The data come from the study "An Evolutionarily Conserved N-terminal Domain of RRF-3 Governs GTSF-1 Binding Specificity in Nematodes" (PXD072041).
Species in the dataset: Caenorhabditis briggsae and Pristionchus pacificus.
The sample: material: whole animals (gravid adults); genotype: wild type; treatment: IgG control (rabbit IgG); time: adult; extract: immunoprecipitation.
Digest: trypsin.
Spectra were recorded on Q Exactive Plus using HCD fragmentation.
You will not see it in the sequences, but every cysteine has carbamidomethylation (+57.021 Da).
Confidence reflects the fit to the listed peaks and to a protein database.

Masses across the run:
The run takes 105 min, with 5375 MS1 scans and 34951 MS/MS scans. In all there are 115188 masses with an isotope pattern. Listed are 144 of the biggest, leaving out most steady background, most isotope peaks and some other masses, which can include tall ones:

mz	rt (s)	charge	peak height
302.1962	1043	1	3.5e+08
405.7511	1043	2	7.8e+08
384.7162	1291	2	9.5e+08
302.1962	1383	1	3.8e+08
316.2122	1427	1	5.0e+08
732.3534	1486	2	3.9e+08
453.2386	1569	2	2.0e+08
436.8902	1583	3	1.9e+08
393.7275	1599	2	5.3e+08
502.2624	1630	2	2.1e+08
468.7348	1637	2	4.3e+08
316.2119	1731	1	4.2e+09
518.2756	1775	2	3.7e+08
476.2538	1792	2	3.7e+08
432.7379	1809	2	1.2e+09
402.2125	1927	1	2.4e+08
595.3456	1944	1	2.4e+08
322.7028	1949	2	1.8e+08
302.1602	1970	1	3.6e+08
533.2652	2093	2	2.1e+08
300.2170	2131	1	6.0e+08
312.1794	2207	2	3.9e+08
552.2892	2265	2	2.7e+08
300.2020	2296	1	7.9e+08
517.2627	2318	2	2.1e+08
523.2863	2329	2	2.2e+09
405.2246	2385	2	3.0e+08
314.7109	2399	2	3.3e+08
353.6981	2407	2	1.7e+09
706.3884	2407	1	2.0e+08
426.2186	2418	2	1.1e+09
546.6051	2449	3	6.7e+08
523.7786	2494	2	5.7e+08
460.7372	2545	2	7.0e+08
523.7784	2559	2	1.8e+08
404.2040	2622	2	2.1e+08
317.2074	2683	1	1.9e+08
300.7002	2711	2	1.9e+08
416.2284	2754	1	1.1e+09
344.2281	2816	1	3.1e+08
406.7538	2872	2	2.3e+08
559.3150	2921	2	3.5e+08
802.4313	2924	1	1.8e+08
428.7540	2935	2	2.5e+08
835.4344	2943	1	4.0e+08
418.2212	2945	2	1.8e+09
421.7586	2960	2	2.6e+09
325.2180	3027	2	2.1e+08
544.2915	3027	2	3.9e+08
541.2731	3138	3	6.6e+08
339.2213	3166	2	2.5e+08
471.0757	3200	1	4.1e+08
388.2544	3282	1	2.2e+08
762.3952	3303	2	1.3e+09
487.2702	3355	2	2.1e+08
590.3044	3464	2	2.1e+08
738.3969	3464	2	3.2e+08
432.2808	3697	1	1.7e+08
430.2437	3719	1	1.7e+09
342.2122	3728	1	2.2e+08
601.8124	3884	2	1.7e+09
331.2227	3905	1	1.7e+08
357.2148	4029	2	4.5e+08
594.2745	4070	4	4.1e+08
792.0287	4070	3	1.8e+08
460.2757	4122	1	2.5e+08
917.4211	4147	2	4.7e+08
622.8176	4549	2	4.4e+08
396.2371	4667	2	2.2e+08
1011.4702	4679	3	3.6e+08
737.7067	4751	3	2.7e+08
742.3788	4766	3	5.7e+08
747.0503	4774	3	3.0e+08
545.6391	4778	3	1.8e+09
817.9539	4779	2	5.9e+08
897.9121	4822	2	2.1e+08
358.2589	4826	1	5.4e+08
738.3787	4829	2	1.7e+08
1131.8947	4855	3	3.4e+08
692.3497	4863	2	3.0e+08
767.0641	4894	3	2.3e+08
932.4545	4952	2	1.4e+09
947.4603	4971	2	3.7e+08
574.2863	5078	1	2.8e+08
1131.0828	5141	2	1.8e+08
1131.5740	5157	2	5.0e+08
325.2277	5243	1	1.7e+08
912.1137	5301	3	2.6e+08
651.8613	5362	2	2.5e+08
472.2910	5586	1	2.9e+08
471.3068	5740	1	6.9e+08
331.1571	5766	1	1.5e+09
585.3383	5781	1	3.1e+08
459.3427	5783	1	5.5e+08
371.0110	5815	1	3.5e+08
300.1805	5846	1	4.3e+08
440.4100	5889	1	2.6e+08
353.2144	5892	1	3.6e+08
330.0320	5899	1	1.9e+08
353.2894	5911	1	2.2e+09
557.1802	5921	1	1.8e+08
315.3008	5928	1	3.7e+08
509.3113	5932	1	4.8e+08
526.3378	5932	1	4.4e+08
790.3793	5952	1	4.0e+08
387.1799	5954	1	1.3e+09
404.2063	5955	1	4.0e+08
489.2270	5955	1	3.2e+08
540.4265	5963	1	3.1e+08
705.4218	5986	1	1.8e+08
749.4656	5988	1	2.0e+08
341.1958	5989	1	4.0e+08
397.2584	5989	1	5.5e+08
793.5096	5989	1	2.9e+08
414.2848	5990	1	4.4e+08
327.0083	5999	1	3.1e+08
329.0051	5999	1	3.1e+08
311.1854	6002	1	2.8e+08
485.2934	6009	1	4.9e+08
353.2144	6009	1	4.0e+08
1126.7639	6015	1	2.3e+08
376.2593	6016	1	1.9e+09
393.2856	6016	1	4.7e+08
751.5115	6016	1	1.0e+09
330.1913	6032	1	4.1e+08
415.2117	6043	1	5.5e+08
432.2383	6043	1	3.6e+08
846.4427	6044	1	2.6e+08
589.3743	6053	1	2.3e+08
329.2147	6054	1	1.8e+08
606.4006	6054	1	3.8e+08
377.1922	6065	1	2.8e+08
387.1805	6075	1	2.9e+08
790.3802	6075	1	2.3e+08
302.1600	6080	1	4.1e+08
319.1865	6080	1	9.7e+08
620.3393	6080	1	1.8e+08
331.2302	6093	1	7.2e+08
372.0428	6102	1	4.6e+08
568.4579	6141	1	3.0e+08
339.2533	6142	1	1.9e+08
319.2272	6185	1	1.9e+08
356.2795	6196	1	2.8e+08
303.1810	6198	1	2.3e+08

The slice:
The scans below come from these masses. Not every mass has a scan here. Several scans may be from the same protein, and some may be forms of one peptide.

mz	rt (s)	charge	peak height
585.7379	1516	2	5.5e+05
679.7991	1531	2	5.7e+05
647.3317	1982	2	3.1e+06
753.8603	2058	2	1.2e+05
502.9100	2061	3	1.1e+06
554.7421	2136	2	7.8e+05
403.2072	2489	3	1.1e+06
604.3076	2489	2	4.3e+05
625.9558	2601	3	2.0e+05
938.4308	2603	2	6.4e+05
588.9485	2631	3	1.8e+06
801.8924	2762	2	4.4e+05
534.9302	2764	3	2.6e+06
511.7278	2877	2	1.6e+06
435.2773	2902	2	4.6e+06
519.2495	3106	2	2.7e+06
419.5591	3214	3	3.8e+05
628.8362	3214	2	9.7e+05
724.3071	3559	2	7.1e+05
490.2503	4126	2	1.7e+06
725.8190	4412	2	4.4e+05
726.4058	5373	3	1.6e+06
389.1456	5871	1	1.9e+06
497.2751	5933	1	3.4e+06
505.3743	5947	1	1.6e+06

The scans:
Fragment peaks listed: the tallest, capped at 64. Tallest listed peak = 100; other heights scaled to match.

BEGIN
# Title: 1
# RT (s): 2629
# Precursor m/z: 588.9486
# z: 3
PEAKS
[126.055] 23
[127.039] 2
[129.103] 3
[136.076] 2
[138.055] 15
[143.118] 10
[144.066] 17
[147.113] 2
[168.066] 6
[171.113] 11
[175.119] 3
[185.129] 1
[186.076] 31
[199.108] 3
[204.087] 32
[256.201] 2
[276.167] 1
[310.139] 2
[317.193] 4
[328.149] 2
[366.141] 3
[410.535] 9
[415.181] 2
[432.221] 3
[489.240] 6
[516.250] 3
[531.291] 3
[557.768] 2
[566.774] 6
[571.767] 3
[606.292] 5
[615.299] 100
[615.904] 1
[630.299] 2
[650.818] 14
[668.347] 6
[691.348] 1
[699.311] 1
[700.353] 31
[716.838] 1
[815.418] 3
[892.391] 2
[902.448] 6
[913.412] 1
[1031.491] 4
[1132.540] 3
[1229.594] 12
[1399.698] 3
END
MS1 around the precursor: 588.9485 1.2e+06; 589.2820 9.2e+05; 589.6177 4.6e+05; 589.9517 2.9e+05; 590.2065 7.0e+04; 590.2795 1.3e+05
Ion assignments:
y11^2 615.299
oxonium HexNAc 204.087
Y0^2 700.353
oxonium HexNAc-H2O 186.076
oxonium HexNAc fragment 144.066
oxonium HexNAc fragment 138.055
y12^2 650.818
y11 1229.594
b2 171.113
a2 143.118
y11^3 410.535
oxonium HexNAc-2H2O 168.066
y10^2 566.774
y8 902.448
y6 668.347
y11-H2O^2 606.292
y3 317.193
y9 1031.491
y4 432.221
y5 531.291
Y0 1399.698
y1 175.119
oxonium HexHexNAc 366.141
y9^2 516.250
int(PT) 199.108
y10 1132.540
y7 815.418
int(PTE) 328.149
y10-H2O^2 557.768
int(PTE-H2O) 310.139
int(PTES) 415.181
int(PTESFH) 699.311
Match: VAPTESFHVDAAR and O-linked sugar of composition HexNAc1Hex1 (+365.132 Da), position not fixed by the fragments (high)

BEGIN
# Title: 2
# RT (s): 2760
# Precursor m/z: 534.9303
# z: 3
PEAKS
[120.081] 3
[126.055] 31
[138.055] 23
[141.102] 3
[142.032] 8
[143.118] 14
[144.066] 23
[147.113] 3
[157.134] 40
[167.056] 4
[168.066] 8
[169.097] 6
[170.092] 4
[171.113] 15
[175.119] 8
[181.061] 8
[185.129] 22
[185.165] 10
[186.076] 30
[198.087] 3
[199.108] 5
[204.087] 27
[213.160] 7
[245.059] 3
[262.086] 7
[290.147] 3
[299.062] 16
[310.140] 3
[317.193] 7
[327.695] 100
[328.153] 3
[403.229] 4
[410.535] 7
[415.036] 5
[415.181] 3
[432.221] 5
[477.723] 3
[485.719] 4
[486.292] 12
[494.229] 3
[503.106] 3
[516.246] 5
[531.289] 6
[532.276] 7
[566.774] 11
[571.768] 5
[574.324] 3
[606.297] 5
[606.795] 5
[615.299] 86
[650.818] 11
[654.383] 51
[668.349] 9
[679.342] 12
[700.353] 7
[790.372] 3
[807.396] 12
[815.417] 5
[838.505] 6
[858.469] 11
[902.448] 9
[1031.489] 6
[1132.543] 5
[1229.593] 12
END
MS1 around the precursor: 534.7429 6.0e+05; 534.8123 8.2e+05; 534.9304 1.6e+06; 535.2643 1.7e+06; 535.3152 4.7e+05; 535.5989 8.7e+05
Ion assignments:
y11^2 615.299
oxonium HexNAc-H2O 186.076
oxonium HexNAc 204.087
oxonium HexNAc fragment 144.066
oxonium HexNAc fragment 138.055
b2 171.113
a2 143.118
y11 1229.593
y10^2 566.774
y12^2 650.818
y8 902.448
y6 668.349
y1 175.119
oxonium HexNAc-2H2O 168.066
Y0^2 700.353
y3 317.193
y11^3 410.535
y9 1031.489
int(AP) 169.097
y5 531.289
y10 1132.543
y7 815.417
y4 432.221
y11-H2O^2 M+1 606.795
y9^2 516.246
y11-H2O^2 606.297
int(PT) 199.108
int(PTE-H2O) 310.140
int(AP-CO) 141.102
int(PTES) 415.181
int(PTE) 328.153
F immonium 120.081
Match: VAPTESFHVDAAR and O-linked sugar of composition HexNAc1 (+203.079 Da), position not fixed by the fragments (high)

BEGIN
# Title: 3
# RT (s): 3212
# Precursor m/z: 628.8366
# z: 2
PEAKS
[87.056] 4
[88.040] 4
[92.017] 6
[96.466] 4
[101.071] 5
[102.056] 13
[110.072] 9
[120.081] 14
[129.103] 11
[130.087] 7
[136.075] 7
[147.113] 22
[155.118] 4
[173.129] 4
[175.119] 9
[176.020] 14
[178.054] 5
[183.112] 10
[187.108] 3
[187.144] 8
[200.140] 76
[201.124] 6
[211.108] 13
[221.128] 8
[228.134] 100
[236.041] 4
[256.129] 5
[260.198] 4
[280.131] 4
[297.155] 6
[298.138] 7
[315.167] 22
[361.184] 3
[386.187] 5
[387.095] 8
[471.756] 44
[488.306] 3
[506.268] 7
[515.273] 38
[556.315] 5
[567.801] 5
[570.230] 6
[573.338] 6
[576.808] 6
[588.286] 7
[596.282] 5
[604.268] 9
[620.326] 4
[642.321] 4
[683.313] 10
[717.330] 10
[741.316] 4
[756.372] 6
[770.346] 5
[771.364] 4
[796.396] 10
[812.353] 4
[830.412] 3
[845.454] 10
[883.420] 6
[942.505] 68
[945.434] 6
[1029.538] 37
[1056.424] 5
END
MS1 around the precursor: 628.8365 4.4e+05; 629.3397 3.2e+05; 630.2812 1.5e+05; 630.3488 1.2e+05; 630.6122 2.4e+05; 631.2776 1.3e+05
Ion assignments:
b2 228.134
a2 200.140
y8 942.505
y8^2 471.756
y9^2 515.273
y9 1029.538
y1 147.113
b3 315.167
b2-NH3 211.108
y1-H2O 129.103
int(PGYHDI) 683.313
y7 845.454
int(LS-H2O) 183.112
H immonium 110.072
y1-NH3 130.087
y9-H2O^2 506.268
b3-NH3 298.138
Y immonium 136.075
b3-H2O 297.155
int(LS) 201.124
int(PGYHD) 570.230
D immonium 88.040
y2 260.198
p-NH3^2 620.326
int(LS-CO) 173.129
a1 87.056
y4 488.306
Match: NLSPGYHDIIK (very high)

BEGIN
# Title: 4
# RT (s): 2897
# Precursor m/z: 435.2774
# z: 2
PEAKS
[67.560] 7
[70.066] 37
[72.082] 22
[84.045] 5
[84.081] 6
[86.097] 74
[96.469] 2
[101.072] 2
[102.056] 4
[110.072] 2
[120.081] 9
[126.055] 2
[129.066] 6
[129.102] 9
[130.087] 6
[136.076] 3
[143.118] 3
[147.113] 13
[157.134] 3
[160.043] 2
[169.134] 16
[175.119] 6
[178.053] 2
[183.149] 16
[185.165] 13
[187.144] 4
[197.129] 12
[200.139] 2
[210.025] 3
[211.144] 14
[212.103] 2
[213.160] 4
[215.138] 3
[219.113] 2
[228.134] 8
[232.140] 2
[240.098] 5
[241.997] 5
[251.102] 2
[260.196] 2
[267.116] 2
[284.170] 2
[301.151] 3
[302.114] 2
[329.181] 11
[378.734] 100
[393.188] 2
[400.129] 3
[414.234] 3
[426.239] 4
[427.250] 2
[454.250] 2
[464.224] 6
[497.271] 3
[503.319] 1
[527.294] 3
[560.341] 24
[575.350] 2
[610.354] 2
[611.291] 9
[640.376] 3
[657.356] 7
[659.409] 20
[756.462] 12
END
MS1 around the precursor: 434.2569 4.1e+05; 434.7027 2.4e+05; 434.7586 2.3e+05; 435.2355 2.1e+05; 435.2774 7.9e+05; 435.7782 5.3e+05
Ion assignments:
y8^2 378.734
L/I immonium 86.097
P immonium 70.066
y6 560.341
V immonium 72.082
y7 659.409
int(PV-CO) 169.134
a2 183.149
b2 211.144
y1 147.113
y8 756.462
int(PV) 197.129
int(VGAT) 329.181
y1-H2O 129.102
int(VGA) 228.134
int(GA) 129.066
K-NH3 immonium 84.081
y1-NH3 130.087
int(GATA) 301.151
int(PVGATA) 497.271
b7 610.354
y2 260.196
int(GA-CO) 101.072
y5 503.319
Match: LPVGATAIK (very high)

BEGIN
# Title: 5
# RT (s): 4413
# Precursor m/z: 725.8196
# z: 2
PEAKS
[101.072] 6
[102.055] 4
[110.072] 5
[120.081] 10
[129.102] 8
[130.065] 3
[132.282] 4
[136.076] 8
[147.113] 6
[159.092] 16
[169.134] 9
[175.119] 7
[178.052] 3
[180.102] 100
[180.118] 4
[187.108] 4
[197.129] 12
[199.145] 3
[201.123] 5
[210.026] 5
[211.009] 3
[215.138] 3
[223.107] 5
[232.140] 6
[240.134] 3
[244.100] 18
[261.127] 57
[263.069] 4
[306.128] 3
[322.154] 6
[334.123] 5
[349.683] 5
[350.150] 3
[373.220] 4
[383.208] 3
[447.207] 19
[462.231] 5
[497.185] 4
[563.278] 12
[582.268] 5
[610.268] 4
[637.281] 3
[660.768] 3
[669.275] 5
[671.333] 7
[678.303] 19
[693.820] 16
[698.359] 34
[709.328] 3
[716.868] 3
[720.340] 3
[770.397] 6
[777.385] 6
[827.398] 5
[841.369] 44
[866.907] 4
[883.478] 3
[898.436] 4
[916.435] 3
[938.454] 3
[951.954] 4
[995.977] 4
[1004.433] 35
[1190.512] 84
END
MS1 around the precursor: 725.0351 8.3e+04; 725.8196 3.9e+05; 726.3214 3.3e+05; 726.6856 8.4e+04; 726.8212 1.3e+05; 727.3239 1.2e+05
Ion assignments:
y9 1190.512
b2 261.127
y7 841.369
y8 1004.433
y6 678.303
b3 447.207
W immonium 159.092
p-CH4SO^2 693.820
y5 563.278
b2-CH4SO 197.129
Y immonium 136.076
y1 175.119
int(WY-CO) 322.154
y2 232.140
y4 462.231
y10^2 669.275
int(M[+15.9949]W) 334.123
E immonium 102.055
b4 610.268
int(M[+15.9949]WY) 497.185
b3-CH4SO 383.208
int(M[+15.9949]W-CO) 306.128
y10-CH4SO^2 637.281
int(WY) 350.150
y10-NH3^2 660.768
Match: LM[+15.9949]WYYDTTEGR (very high)

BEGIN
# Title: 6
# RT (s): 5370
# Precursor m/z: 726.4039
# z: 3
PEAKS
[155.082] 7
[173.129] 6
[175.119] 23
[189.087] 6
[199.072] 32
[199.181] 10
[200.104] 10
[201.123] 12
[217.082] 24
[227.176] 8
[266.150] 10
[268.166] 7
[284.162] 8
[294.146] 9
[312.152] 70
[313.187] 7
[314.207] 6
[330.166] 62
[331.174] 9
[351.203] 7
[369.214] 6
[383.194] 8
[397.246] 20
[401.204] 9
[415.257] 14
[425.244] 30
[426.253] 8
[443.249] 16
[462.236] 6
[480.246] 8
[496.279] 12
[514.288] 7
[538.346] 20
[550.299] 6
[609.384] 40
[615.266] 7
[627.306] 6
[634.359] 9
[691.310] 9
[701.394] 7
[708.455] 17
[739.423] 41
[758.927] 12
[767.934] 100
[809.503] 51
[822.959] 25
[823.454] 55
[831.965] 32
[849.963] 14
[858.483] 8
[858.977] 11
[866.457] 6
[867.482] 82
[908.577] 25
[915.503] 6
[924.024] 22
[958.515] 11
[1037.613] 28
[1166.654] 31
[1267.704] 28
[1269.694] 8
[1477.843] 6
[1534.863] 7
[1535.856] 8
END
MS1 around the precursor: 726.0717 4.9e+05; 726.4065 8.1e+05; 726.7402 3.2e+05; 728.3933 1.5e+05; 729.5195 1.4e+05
Ion assignments:
y14^2 767.934
y16^2 867.482
b3-H2O 312.152
b3 330.166
y15-NH3^2 823.454
y7 809.503
y13^2 739.423
y5 609.384
y15^2 831.965
b2-H2O 199.072
y10 1166.654
b4-H2O 425.244
y9 1037.613
y11 1267.704
y15-H2O^2 822.959
y8 908.577
b2 217.082
y1 175.119
y17^2 924.024
y4 538.346
y6 708.455
b4 443.249
a4 415.257
y14-H2O^2 758.927
int(SL) 201.123
b5-H2O 496.279
y16-NH3^2 858.977
int(LI-CO) 199.181
int(AQ) 200.104
y11^2 634.359
y16-H2O^2 858.483
int(LI) 227.176
y14 M+1 1535.856
y14 1534.863
b5 514.288
int(GP) 155.082
int(IAQ) 313.187
int(GPL) 268.166
y17-NH3^2 915.503
int(SLI) 314.207
int(SL-CO) 173.129
a2 189.087
y13 1477.843
int(GPLT) 369.214
Match: ESLIAQGPLTEEVTVALLHR via the M+1 peak (very high)

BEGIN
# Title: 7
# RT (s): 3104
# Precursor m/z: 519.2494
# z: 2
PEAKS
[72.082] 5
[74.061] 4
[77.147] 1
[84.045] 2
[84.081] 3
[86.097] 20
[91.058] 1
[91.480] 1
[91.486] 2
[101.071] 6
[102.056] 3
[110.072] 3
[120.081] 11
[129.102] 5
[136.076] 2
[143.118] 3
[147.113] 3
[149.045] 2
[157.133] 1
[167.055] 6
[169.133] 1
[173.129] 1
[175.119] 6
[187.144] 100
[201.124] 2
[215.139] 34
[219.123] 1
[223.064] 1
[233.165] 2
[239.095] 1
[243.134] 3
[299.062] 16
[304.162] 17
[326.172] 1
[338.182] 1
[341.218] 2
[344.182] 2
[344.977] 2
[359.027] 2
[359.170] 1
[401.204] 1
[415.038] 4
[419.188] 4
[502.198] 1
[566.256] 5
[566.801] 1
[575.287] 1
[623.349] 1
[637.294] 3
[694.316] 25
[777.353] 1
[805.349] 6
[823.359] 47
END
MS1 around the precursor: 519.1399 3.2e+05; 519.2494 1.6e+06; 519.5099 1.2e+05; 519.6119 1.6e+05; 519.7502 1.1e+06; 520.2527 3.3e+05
Ion assignments:
a2 187.144
y7 823.359
b2 215.139
y6 694.316
L/I immonium 86.097
y2 304.162
F immonium 120.081
y1 175.119
y7-H2O 805.349
y4 566.256
a1 74.061
y3 419.188
y5 637.294
int(LE) 243.134
E immonium 102.056
E-H2O immonium 84.045
b3 344.182
b4 401.204
b3-H2O 326.172
Match: TLEGAFDER (very high)

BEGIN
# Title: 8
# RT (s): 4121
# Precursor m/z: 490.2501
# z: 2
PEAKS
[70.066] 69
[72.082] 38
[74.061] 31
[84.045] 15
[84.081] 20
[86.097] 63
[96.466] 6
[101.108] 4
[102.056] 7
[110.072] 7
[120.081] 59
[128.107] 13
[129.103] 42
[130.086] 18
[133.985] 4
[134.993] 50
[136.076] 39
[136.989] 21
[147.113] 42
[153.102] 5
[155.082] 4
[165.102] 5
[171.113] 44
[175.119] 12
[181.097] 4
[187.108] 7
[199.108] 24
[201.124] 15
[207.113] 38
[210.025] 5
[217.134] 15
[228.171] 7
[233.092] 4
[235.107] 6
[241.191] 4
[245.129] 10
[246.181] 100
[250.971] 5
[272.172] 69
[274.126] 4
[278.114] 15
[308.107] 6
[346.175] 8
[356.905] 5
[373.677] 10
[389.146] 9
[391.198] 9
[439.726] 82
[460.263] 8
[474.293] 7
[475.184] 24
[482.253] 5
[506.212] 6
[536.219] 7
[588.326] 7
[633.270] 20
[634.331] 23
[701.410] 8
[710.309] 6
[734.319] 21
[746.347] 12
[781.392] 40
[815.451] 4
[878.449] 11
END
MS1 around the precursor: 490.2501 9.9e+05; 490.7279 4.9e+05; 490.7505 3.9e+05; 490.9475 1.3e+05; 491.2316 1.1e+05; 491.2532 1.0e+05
Ion assignments:
y2 246.181
y7^2 439.726
P immonium 70.066
L/I immonium 86.097
F immonium 120.081
a2 171.113
y1 147.113
y1-H2O 129.103
y6 781.392
V immonium 72.082
a1 74.061
b2 199.108
b6 734.319
int(PFCLD) 633.270
K-NH3 immonium 84.081
y1-NH3 130.086
int(PF-CO) 217.134
y7 878.449
int(PF) 245.129
y6^2 391.198
b3 346.175
y4 474.293
y2-H2O 228.171
int(FCLD) 536.219
int(FC) 308.107
b4 506.212
K immonium 101.108
b2-H2O 181.097
Match: TPFCLDVK (very high)

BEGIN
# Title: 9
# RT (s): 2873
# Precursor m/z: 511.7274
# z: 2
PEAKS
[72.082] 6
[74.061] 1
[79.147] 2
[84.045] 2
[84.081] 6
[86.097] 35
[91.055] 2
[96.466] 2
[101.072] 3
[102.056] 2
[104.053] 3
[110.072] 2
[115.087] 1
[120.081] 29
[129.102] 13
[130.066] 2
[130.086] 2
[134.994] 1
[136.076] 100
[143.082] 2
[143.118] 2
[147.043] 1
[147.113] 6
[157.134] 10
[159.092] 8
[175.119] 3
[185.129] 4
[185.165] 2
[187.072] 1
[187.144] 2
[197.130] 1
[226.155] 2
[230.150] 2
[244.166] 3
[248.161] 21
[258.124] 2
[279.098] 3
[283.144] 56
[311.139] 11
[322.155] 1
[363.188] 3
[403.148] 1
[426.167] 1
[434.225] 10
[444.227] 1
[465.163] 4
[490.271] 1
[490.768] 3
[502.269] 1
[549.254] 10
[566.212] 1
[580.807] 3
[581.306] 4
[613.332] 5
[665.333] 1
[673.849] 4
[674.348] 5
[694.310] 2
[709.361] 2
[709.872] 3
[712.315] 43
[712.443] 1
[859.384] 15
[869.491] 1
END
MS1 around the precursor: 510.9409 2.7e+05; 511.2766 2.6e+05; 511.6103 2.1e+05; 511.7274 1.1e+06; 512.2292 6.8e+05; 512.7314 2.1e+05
Ion assignments:
Y immonium 136.076
a2 283.144
y6 712.315
F immonium 120.081
y2 248.161
y7 859.384
y1-H2O 129.102
b2 311.139
y4 434.225
y5 549.254
K-NH3 immonium 84.081
y1 147.113
int(YDAD) 465.163
int(YD) 279.098
y3 363.188
y2-H2O 230.150
y1-NH3 130.086
y6-H2O 694.310
T immonium 74.061
int(FYD) 426.167
int(DADT) 403.148
int(DA) 187.072
Match: YFYDADTK (very high)

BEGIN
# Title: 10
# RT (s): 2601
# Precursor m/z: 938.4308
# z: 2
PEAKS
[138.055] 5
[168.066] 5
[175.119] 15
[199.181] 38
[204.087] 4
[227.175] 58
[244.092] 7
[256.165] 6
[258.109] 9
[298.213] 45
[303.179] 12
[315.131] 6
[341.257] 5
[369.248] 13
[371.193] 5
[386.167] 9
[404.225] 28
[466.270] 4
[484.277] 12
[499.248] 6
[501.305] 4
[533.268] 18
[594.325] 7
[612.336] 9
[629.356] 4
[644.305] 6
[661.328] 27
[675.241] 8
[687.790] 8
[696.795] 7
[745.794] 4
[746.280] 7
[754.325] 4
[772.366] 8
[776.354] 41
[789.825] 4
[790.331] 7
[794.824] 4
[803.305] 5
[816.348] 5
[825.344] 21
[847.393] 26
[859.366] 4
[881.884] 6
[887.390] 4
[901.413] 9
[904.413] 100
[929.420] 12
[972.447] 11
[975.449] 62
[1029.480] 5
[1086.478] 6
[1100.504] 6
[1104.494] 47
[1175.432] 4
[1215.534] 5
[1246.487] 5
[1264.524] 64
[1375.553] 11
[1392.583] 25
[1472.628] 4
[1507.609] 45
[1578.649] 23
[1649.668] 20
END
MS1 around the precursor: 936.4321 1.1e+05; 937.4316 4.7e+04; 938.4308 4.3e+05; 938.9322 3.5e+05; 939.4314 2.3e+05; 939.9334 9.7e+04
Ion assignments:
y8 904.413
y11 1264.524
y9 975.449
b2 227.175
y10 1104.494
y13 1507.609
b3 298.213
y6 776.354
a2 199.181
y3 404.225
y5 661.328
y7 847.393
y12 1392.583
y14 1578.649
y15^2 825.344
y4 533.268
y1 175.119
b4 369.248
b5 484.277
p-H2O^2 929.420
y2 303.179
b9 972.447
y12-NH3 1375.553
int(AADQ) 386.167
b8 901.413
int(QE) 258.109
b6 612.336
b7 772.366
y12-H2O^2 687.790
y12^2 696.795
b6-H2O 594.325
int(DQ) 244.092
y14^2 M+1 790.331
y5-NH3 644.305
y10-H2O 1086.478
b11 1100.504
y16^2 881.884
int(ADQ) 315.131
int(LAA) 256.165
a4 341.257
b12 1215.534
int(LAAD) 371.193
y13-NH3^2 745.794
b14 1472.628
y14^2 789.825
y8-NH3 887.390
b5-H2O 466.270
Match: LLAADQCEAGADQETQR (very high)

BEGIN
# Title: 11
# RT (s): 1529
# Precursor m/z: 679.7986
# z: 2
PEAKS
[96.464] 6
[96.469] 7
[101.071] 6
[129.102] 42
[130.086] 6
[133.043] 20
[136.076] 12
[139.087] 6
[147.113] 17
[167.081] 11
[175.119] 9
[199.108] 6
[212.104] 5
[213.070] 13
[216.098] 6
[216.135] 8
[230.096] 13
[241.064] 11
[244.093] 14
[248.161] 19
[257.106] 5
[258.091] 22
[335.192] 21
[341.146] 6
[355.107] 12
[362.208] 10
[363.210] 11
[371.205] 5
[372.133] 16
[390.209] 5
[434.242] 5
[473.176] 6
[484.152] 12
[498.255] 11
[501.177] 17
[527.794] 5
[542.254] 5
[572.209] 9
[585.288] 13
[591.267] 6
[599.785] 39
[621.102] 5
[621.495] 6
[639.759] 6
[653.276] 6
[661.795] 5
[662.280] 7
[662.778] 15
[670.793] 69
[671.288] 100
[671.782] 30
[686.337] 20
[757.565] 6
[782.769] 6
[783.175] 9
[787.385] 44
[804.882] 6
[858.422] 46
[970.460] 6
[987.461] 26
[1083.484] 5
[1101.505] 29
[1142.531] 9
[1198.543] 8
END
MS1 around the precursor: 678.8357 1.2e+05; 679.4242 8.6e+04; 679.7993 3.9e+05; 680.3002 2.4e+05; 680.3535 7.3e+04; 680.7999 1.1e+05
Ion assignments:
p-NH3^2 671.288
p-H2O^2 670.793
y8 858.422
y7 787.385
y1-H2O 129.102
y11^2 599.785
y10 1101.505
y9 987.461
b2 258.091
y3 335.192
a1 133.043
y6 686.337
y2 248.161
y1 147.113
b4 501.177
b3 372.133
int(NE) 244.093
y5 585.288
a2 230.096
b4-NH3 484.152
Y immonium 136.076
b3-NH3 355.107
y4 498.255
b5 572.209
y1-NH3 130.086
int(NE-CO) 216.098
y11-NH3^2 591.267
int(PNE) 341.146
int(PN) 212.104
y10-H2O^2 542.254
Match: CPNEATTSYSTK (very high)

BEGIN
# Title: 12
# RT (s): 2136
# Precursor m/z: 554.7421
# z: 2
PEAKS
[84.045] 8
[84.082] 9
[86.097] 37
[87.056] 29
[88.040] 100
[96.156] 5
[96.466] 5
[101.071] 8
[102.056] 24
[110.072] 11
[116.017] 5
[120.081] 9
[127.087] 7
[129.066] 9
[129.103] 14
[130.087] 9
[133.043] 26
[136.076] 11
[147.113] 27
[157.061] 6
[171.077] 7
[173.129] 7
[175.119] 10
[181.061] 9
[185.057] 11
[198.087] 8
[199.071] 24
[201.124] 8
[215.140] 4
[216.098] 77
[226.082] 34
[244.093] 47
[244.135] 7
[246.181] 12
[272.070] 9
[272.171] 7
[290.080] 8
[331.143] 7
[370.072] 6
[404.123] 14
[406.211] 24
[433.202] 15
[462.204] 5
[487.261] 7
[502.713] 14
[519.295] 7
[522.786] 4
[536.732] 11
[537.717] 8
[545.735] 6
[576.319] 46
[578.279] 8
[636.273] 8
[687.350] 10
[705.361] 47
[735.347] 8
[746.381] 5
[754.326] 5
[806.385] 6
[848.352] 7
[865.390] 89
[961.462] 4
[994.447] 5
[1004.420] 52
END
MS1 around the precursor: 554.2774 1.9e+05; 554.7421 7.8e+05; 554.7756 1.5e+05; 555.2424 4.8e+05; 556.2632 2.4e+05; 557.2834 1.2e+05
Ion assignments:
y7 865.390
a2 216.098
b2 244.093
y6 705.361
y5 576.319
L/I immonium 86.097
b2-H2O 226.082
a1 87.056
y1 147.113
C(cam) immonium 133.043
y3 406.211
E immonium 102.056
y7^2 433.202
y1-H2O 129.103
b3 404.123
y2 246.181
y6-H2O 687.350
y1-NH3 130.087
K-NH3 immonium 84.082
int(EC-H2O) 272.070
E-H2O immonium 84.045
int(EC) 290.080
y4 519.295
int(GLC) 331.143
p-H2O^2 545.735
Match: NECEGLCVK (very high)

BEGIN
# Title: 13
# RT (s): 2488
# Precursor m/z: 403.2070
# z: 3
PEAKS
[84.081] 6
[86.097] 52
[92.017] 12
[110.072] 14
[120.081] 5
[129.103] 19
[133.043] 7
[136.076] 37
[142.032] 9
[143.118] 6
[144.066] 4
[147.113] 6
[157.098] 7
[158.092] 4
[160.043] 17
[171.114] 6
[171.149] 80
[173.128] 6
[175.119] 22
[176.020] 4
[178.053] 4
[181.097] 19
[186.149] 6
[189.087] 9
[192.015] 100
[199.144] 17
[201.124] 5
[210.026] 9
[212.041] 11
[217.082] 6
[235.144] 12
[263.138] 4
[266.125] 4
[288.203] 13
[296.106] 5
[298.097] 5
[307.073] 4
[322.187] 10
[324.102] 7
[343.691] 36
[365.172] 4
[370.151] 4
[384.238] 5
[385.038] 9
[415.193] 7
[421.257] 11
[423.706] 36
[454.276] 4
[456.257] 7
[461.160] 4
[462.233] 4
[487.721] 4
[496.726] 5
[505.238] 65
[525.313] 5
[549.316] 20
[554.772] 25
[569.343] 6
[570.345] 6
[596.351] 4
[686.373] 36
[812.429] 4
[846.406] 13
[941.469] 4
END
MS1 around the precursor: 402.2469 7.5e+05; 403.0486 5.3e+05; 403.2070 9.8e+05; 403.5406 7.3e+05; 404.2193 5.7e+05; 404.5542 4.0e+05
Ion assignments:
a2 171.149
y7^2 505.238
Y immonium 136.076
y6^2 423.706
y5^2 343.691
y5 686.373
y8^2 554.772
y1 175.119
y4 549.316
b2 199.144
H immonium 110.072
y6 846.406
int(VY-CO) 235.144
y3 421.257
y2 322.187
int(YC) 324.102
y6-NH3^2 415.193
C(cam) immonium 133.043
F immonium 120.081
int(YC-CO) 296.106
y7-NH3^2 496.726
int(CH) 298.097
int(VY) 263.138
int(YCH) 461.160
y1-NH3 158.092
int(HQ) 266.125
Match: VVYCHQVFR (very high)

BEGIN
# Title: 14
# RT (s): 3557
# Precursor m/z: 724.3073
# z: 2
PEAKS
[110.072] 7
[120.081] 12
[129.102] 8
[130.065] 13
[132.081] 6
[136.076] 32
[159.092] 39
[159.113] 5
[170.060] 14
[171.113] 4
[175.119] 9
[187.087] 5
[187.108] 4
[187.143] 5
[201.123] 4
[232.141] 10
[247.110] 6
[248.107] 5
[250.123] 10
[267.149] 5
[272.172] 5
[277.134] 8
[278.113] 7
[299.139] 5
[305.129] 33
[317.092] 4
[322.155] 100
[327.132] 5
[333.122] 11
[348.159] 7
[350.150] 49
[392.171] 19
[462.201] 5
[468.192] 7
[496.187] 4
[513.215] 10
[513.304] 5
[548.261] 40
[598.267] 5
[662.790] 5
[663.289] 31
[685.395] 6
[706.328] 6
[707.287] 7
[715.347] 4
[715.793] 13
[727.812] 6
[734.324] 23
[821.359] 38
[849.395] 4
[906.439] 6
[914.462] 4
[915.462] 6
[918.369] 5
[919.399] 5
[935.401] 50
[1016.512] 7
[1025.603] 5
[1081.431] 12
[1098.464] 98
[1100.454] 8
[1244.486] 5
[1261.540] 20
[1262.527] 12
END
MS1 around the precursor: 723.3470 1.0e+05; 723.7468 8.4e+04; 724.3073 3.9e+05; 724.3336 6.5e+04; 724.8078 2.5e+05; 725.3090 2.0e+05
Ion assignments:
a2 322.155
y10 1098.464
y9 935.401
b2 350.150
y5 548.261
W immonium 159.092
y8 821.359
Y immonium 136.076
y6 663.289
y7 734.324
y11 1261.540
y3 392.171
p-NH3^2 715.793
y10-NH3 1081.431
y2 232.141
b3 513.215
y1 175.119
int(YN) 278.113
int(YY-CO) 299.139
int(YY) 327.132
y9-NH3 918.369
Match: WYYNSADGVCGR (very high)

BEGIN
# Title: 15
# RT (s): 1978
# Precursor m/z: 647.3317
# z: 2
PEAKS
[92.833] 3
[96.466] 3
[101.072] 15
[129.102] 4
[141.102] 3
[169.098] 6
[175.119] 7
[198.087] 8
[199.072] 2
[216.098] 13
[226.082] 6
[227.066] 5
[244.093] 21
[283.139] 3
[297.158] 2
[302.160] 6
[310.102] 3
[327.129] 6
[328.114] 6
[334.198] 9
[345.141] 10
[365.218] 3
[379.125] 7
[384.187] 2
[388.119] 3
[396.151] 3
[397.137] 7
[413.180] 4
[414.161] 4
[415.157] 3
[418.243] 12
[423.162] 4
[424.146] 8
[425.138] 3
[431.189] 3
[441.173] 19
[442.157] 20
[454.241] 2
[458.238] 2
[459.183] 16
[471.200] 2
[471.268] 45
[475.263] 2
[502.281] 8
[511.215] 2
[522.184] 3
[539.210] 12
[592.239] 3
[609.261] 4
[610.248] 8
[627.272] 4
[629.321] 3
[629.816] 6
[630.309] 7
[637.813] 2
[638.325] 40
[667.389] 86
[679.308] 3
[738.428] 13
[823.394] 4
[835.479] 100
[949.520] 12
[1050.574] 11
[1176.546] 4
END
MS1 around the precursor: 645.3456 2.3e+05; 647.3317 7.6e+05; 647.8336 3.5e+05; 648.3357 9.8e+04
Ion assignments:
y8 835.479
y6 667.389
y4 471.268
p-H2O^2 638.325
b2 244.093
b4-NH3 442.157
b4-H2O 441.173
b4 459.183
a1 101.072
y7 738.428
a2 216.098
b5-NH3 539.210
y8^2 418.243
y9 949.520
y10 1050.574
b3 345.141
y6^2 334.198
b6-NH3 610.248
y1 175.119
int(PA) 169.098
b3-NH3 328.114
b3-H2O 327.129
b2-H2O 226.082
b2-NH3 227.066
b6 627.272
b6-H2O 609.261
b8 823.394
int(PAPV) 365.218
a4 431.189
int(PA-CO) 141.102
int(NPA) 283.139
int(TNPA) 384.187
y9^2 475.263
int(PAQ) 297.158
y4-NH3 454.241
Match: QDTNPAPVPAQR (very high)

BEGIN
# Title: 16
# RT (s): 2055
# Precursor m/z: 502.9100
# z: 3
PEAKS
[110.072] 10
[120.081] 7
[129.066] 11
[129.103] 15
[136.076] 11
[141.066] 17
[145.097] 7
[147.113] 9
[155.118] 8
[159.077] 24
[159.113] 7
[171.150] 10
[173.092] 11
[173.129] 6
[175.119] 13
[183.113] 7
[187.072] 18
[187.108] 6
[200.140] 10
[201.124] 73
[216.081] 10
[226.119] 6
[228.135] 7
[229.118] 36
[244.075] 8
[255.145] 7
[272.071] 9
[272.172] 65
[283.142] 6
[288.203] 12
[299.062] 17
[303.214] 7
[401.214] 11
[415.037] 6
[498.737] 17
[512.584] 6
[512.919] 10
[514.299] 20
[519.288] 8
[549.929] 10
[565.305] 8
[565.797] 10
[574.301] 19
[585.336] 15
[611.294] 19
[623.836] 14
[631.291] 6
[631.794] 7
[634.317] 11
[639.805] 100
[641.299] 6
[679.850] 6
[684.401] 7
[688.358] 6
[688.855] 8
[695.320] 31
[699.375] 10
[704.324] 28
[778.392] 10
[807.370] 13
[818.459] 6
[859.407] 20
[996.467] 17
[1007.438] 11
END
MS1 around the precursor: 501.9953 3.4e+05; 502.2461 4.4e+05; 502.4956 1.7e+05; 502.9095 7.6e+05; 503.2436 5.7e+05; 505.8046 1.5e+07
Ion assignments:
y11^2 639.805
a2 201.124
y2 272.172
b2 229.118
y12-H2O^2 695.320
y12^2 704.324
int(EG-CO) 159.077
y4 514.299
y7 859.407
y10^2 611.294
int(EG) 187.072
y8 996.467
y8^2 498.737
y5 585.336
y1 175.119
y3 401.214
y6 699.375
H immonium 110.072
y2-NH3 255.145
int(PQ) 226.119
int(GPQ) 283.142
Match: VEGPQHCNALEPR (very high)

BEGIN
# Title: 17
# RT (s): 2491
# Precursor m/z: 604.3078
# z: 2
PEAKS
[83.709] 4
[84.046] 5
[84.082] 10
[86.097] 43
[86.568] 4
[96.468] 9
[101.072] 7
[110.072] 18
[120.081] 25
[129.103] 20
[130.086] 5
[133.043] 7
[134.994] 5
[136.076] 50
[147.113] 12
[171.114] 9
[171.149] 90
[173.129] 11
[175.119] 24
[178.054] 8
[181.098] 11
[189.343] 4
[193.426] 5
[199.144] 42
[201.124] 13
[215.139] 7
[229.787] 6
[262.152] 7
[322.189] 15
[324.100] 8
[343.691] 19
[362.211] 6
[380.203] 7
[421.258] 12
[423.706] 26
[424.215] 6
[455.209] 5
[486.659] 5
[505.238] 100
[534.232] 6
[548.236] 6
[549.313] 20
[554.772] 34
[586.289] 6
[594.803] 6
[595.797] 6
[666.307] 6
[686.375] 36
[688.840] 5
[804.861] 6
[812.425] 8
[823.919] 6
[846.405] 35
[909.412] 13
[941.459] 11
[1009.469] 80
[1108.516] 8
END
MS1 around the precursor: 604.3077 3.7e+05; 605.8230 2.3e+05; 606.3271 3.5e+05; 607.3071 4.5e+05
Same neutral mass as scan 13, in a different charge state and at about the same time. Recurring here: scan 13's y3, y4, y5, y5^2, y6, y6^2, y7^2 and y8^2.
Ion assignments:
y7^2 505.238
a2 171.149
y7 1009.469
Y immonium 136.076
b2 199.144
y5 686.375
y6 846.405
y8^2 554.772
y6^2 423.706
F immonium 120.081
y1 175.119
y4 549.313
y5^2 343.691
H immonium 110.072
y2 322.189
y3 421.258
int(YC) 324.100
C(cam) immonium 133.043
Q immonium 101.072
p-NH3^2 595.797
b3 362.211
Q-NH3 immonium 84.046
Match: VVYCHQVFR (very high)

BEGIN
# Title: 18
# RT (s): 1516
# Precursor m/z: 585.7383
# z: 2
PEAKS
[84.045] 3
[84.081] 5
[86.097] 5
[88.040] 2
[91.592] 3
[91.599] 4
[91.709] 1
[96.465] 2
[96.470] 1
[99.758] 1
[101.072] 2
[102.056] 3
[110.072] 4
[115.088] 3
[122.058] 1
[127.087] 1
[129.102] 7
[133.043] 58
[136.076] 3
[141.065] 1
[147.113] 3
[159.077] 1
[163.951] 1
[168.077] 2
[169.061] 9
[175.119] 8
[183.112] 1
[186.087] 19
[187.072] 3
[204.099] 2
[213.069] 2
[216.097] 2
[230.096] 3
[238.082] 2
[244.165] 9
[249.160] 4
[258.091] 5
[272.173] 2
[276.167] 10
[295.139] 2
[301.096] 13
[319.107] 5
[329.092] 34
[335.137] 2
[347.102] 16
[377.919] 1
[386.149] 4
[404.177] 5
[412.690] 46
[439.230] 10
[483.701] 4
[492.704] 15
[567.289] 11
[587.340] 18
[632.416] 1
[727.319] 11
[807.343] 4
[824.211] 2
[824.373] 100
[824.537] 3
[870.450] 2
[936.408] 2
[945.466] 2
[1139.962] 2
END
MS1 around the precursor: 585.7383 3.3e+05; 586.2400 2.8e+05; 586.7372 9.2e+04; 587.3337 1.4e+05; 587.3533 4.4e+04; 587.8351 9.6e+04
Ion assignments:
y6 824.373
C(cam) immonium 133.043
y6^2 412.690
b3-H2O 329.092
b3 347.102
y7^2 492.704
y4 567.289
y5 727.319
y3 439.230
y2 276.167
b2-H2O 169.061
y1 175.119
y6-NH3^2 404.177
int(CP) 258.091
a3 319.107
int(PCQ) 386.149
y7-H2O^2 483.701
y6-NH3 807.343
Y immonium 136.076
b2 187.072
E-H2O immonium 84.045
a1 102.056
int(CP-CO) 230.096
Q immonium 101.072
a2 159.077
Match: EGCPCQYTR (very high)

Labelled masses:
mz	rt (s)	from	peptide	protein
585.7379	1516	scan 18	EGCPCQYTR	Mig-6 (A0A2A6CGP6)
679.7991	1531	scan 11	CPNEATTSYSTK	Mig-6 (A0A2A6CGP6)
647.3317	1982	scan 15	QDTNPAPVPAQR	Mig-6 (A0A2A6CGP6)
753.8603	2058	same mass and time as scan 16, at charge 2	VEGPQHCNALEPR	Mig-6 (A0A2A6CGP6)
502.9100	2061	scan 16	VEGPQHCNALEPR	Mig-6 (A0A2A6CGP6)
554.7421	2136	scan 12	NECEGLCVK	Mig-6 (A0A2A6CGP6)
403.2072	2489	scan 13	VVYCHQVFR	Mig-6 (A0A2A6CGP6)
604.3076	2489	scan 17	VVYCHQVFR	Mig-6 (A0A2A6CGP6)
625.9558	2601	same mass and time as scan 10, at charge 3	LLAADQCEAGADQETQR	Mig-6 (A0A2A6CGP6)
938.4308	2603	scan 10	LLAADQCEAGADQETQR	Mig-6 (A0A2A6CGP6)
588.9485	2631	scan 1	VAPTESFHVDAAR with O-linked sugar of composition HexNAc1Hex1 (+365.132 Da) (unlocalised)	Mig-6 (A0A2A6CGP6)
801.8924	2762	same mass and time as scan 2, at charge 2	VAPTESFHVDAAR, carrying O-linked sugar of composition HexNAc1 (+203.079 Da) at an undetermined site	Mig-6 (A0A2A6CGP6)
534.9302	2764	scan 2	VAPTESFHVDAAR + O-linked sugar of composition HexNAc1 (+203.079 Da) (site open)	Mig-6 (A0A2A6CGP6)
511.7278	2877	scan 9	YFYDADTK	Mig-6 (A0A2A6CGP6)
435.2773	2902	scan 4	LPVGATAIK	Mig-6 (A0A2A6CGP6)
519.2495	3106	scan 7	TLEGAFDER	Mig-6 (A0A2A6CGP6)
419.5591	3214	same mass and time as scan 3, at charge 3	NLSPGYHDIIK	Mig-6 (A0A2A6CGP6)
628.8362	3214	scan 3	NLSPGYHDIIK	Mig-6 (A0A2A6CGP6)
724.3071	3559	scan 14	WYYNSADGVCGR	Mig-6 (A0A2A6CGP6)
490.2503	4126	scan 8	TPFCLDVK	Mig-6 (A0A2A6CGP6)
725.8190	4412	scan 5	LM[+15.9949]WYYDTTEGR	Mig-6 (A0A2A6CGP6)
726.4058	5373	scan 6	ESLIAQGPLTEEVTVALLHR via the M+1 peak	Mig-6 (A0A2A6CGP6)
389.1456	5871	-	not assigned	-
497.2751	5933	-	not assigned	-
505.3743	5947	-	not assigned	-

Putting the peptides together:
- Scans 1, 2, 3, 4, 5, 6, 7, 8, 9, 10, 11, 12, 13, 14, 15, 16, 17 and 18: 16 peptides of Mig-6 (WBGene00097611, A0A2A6CGP6, Pristionchus pacificus). These scans cover residues 254-282, 331-350, 394-401, 455-463, 528-544, 985-993, 1077-1087, 1127-1147, 1198-1222, 1396-1404 and 1433-1456 of its 2183 residues.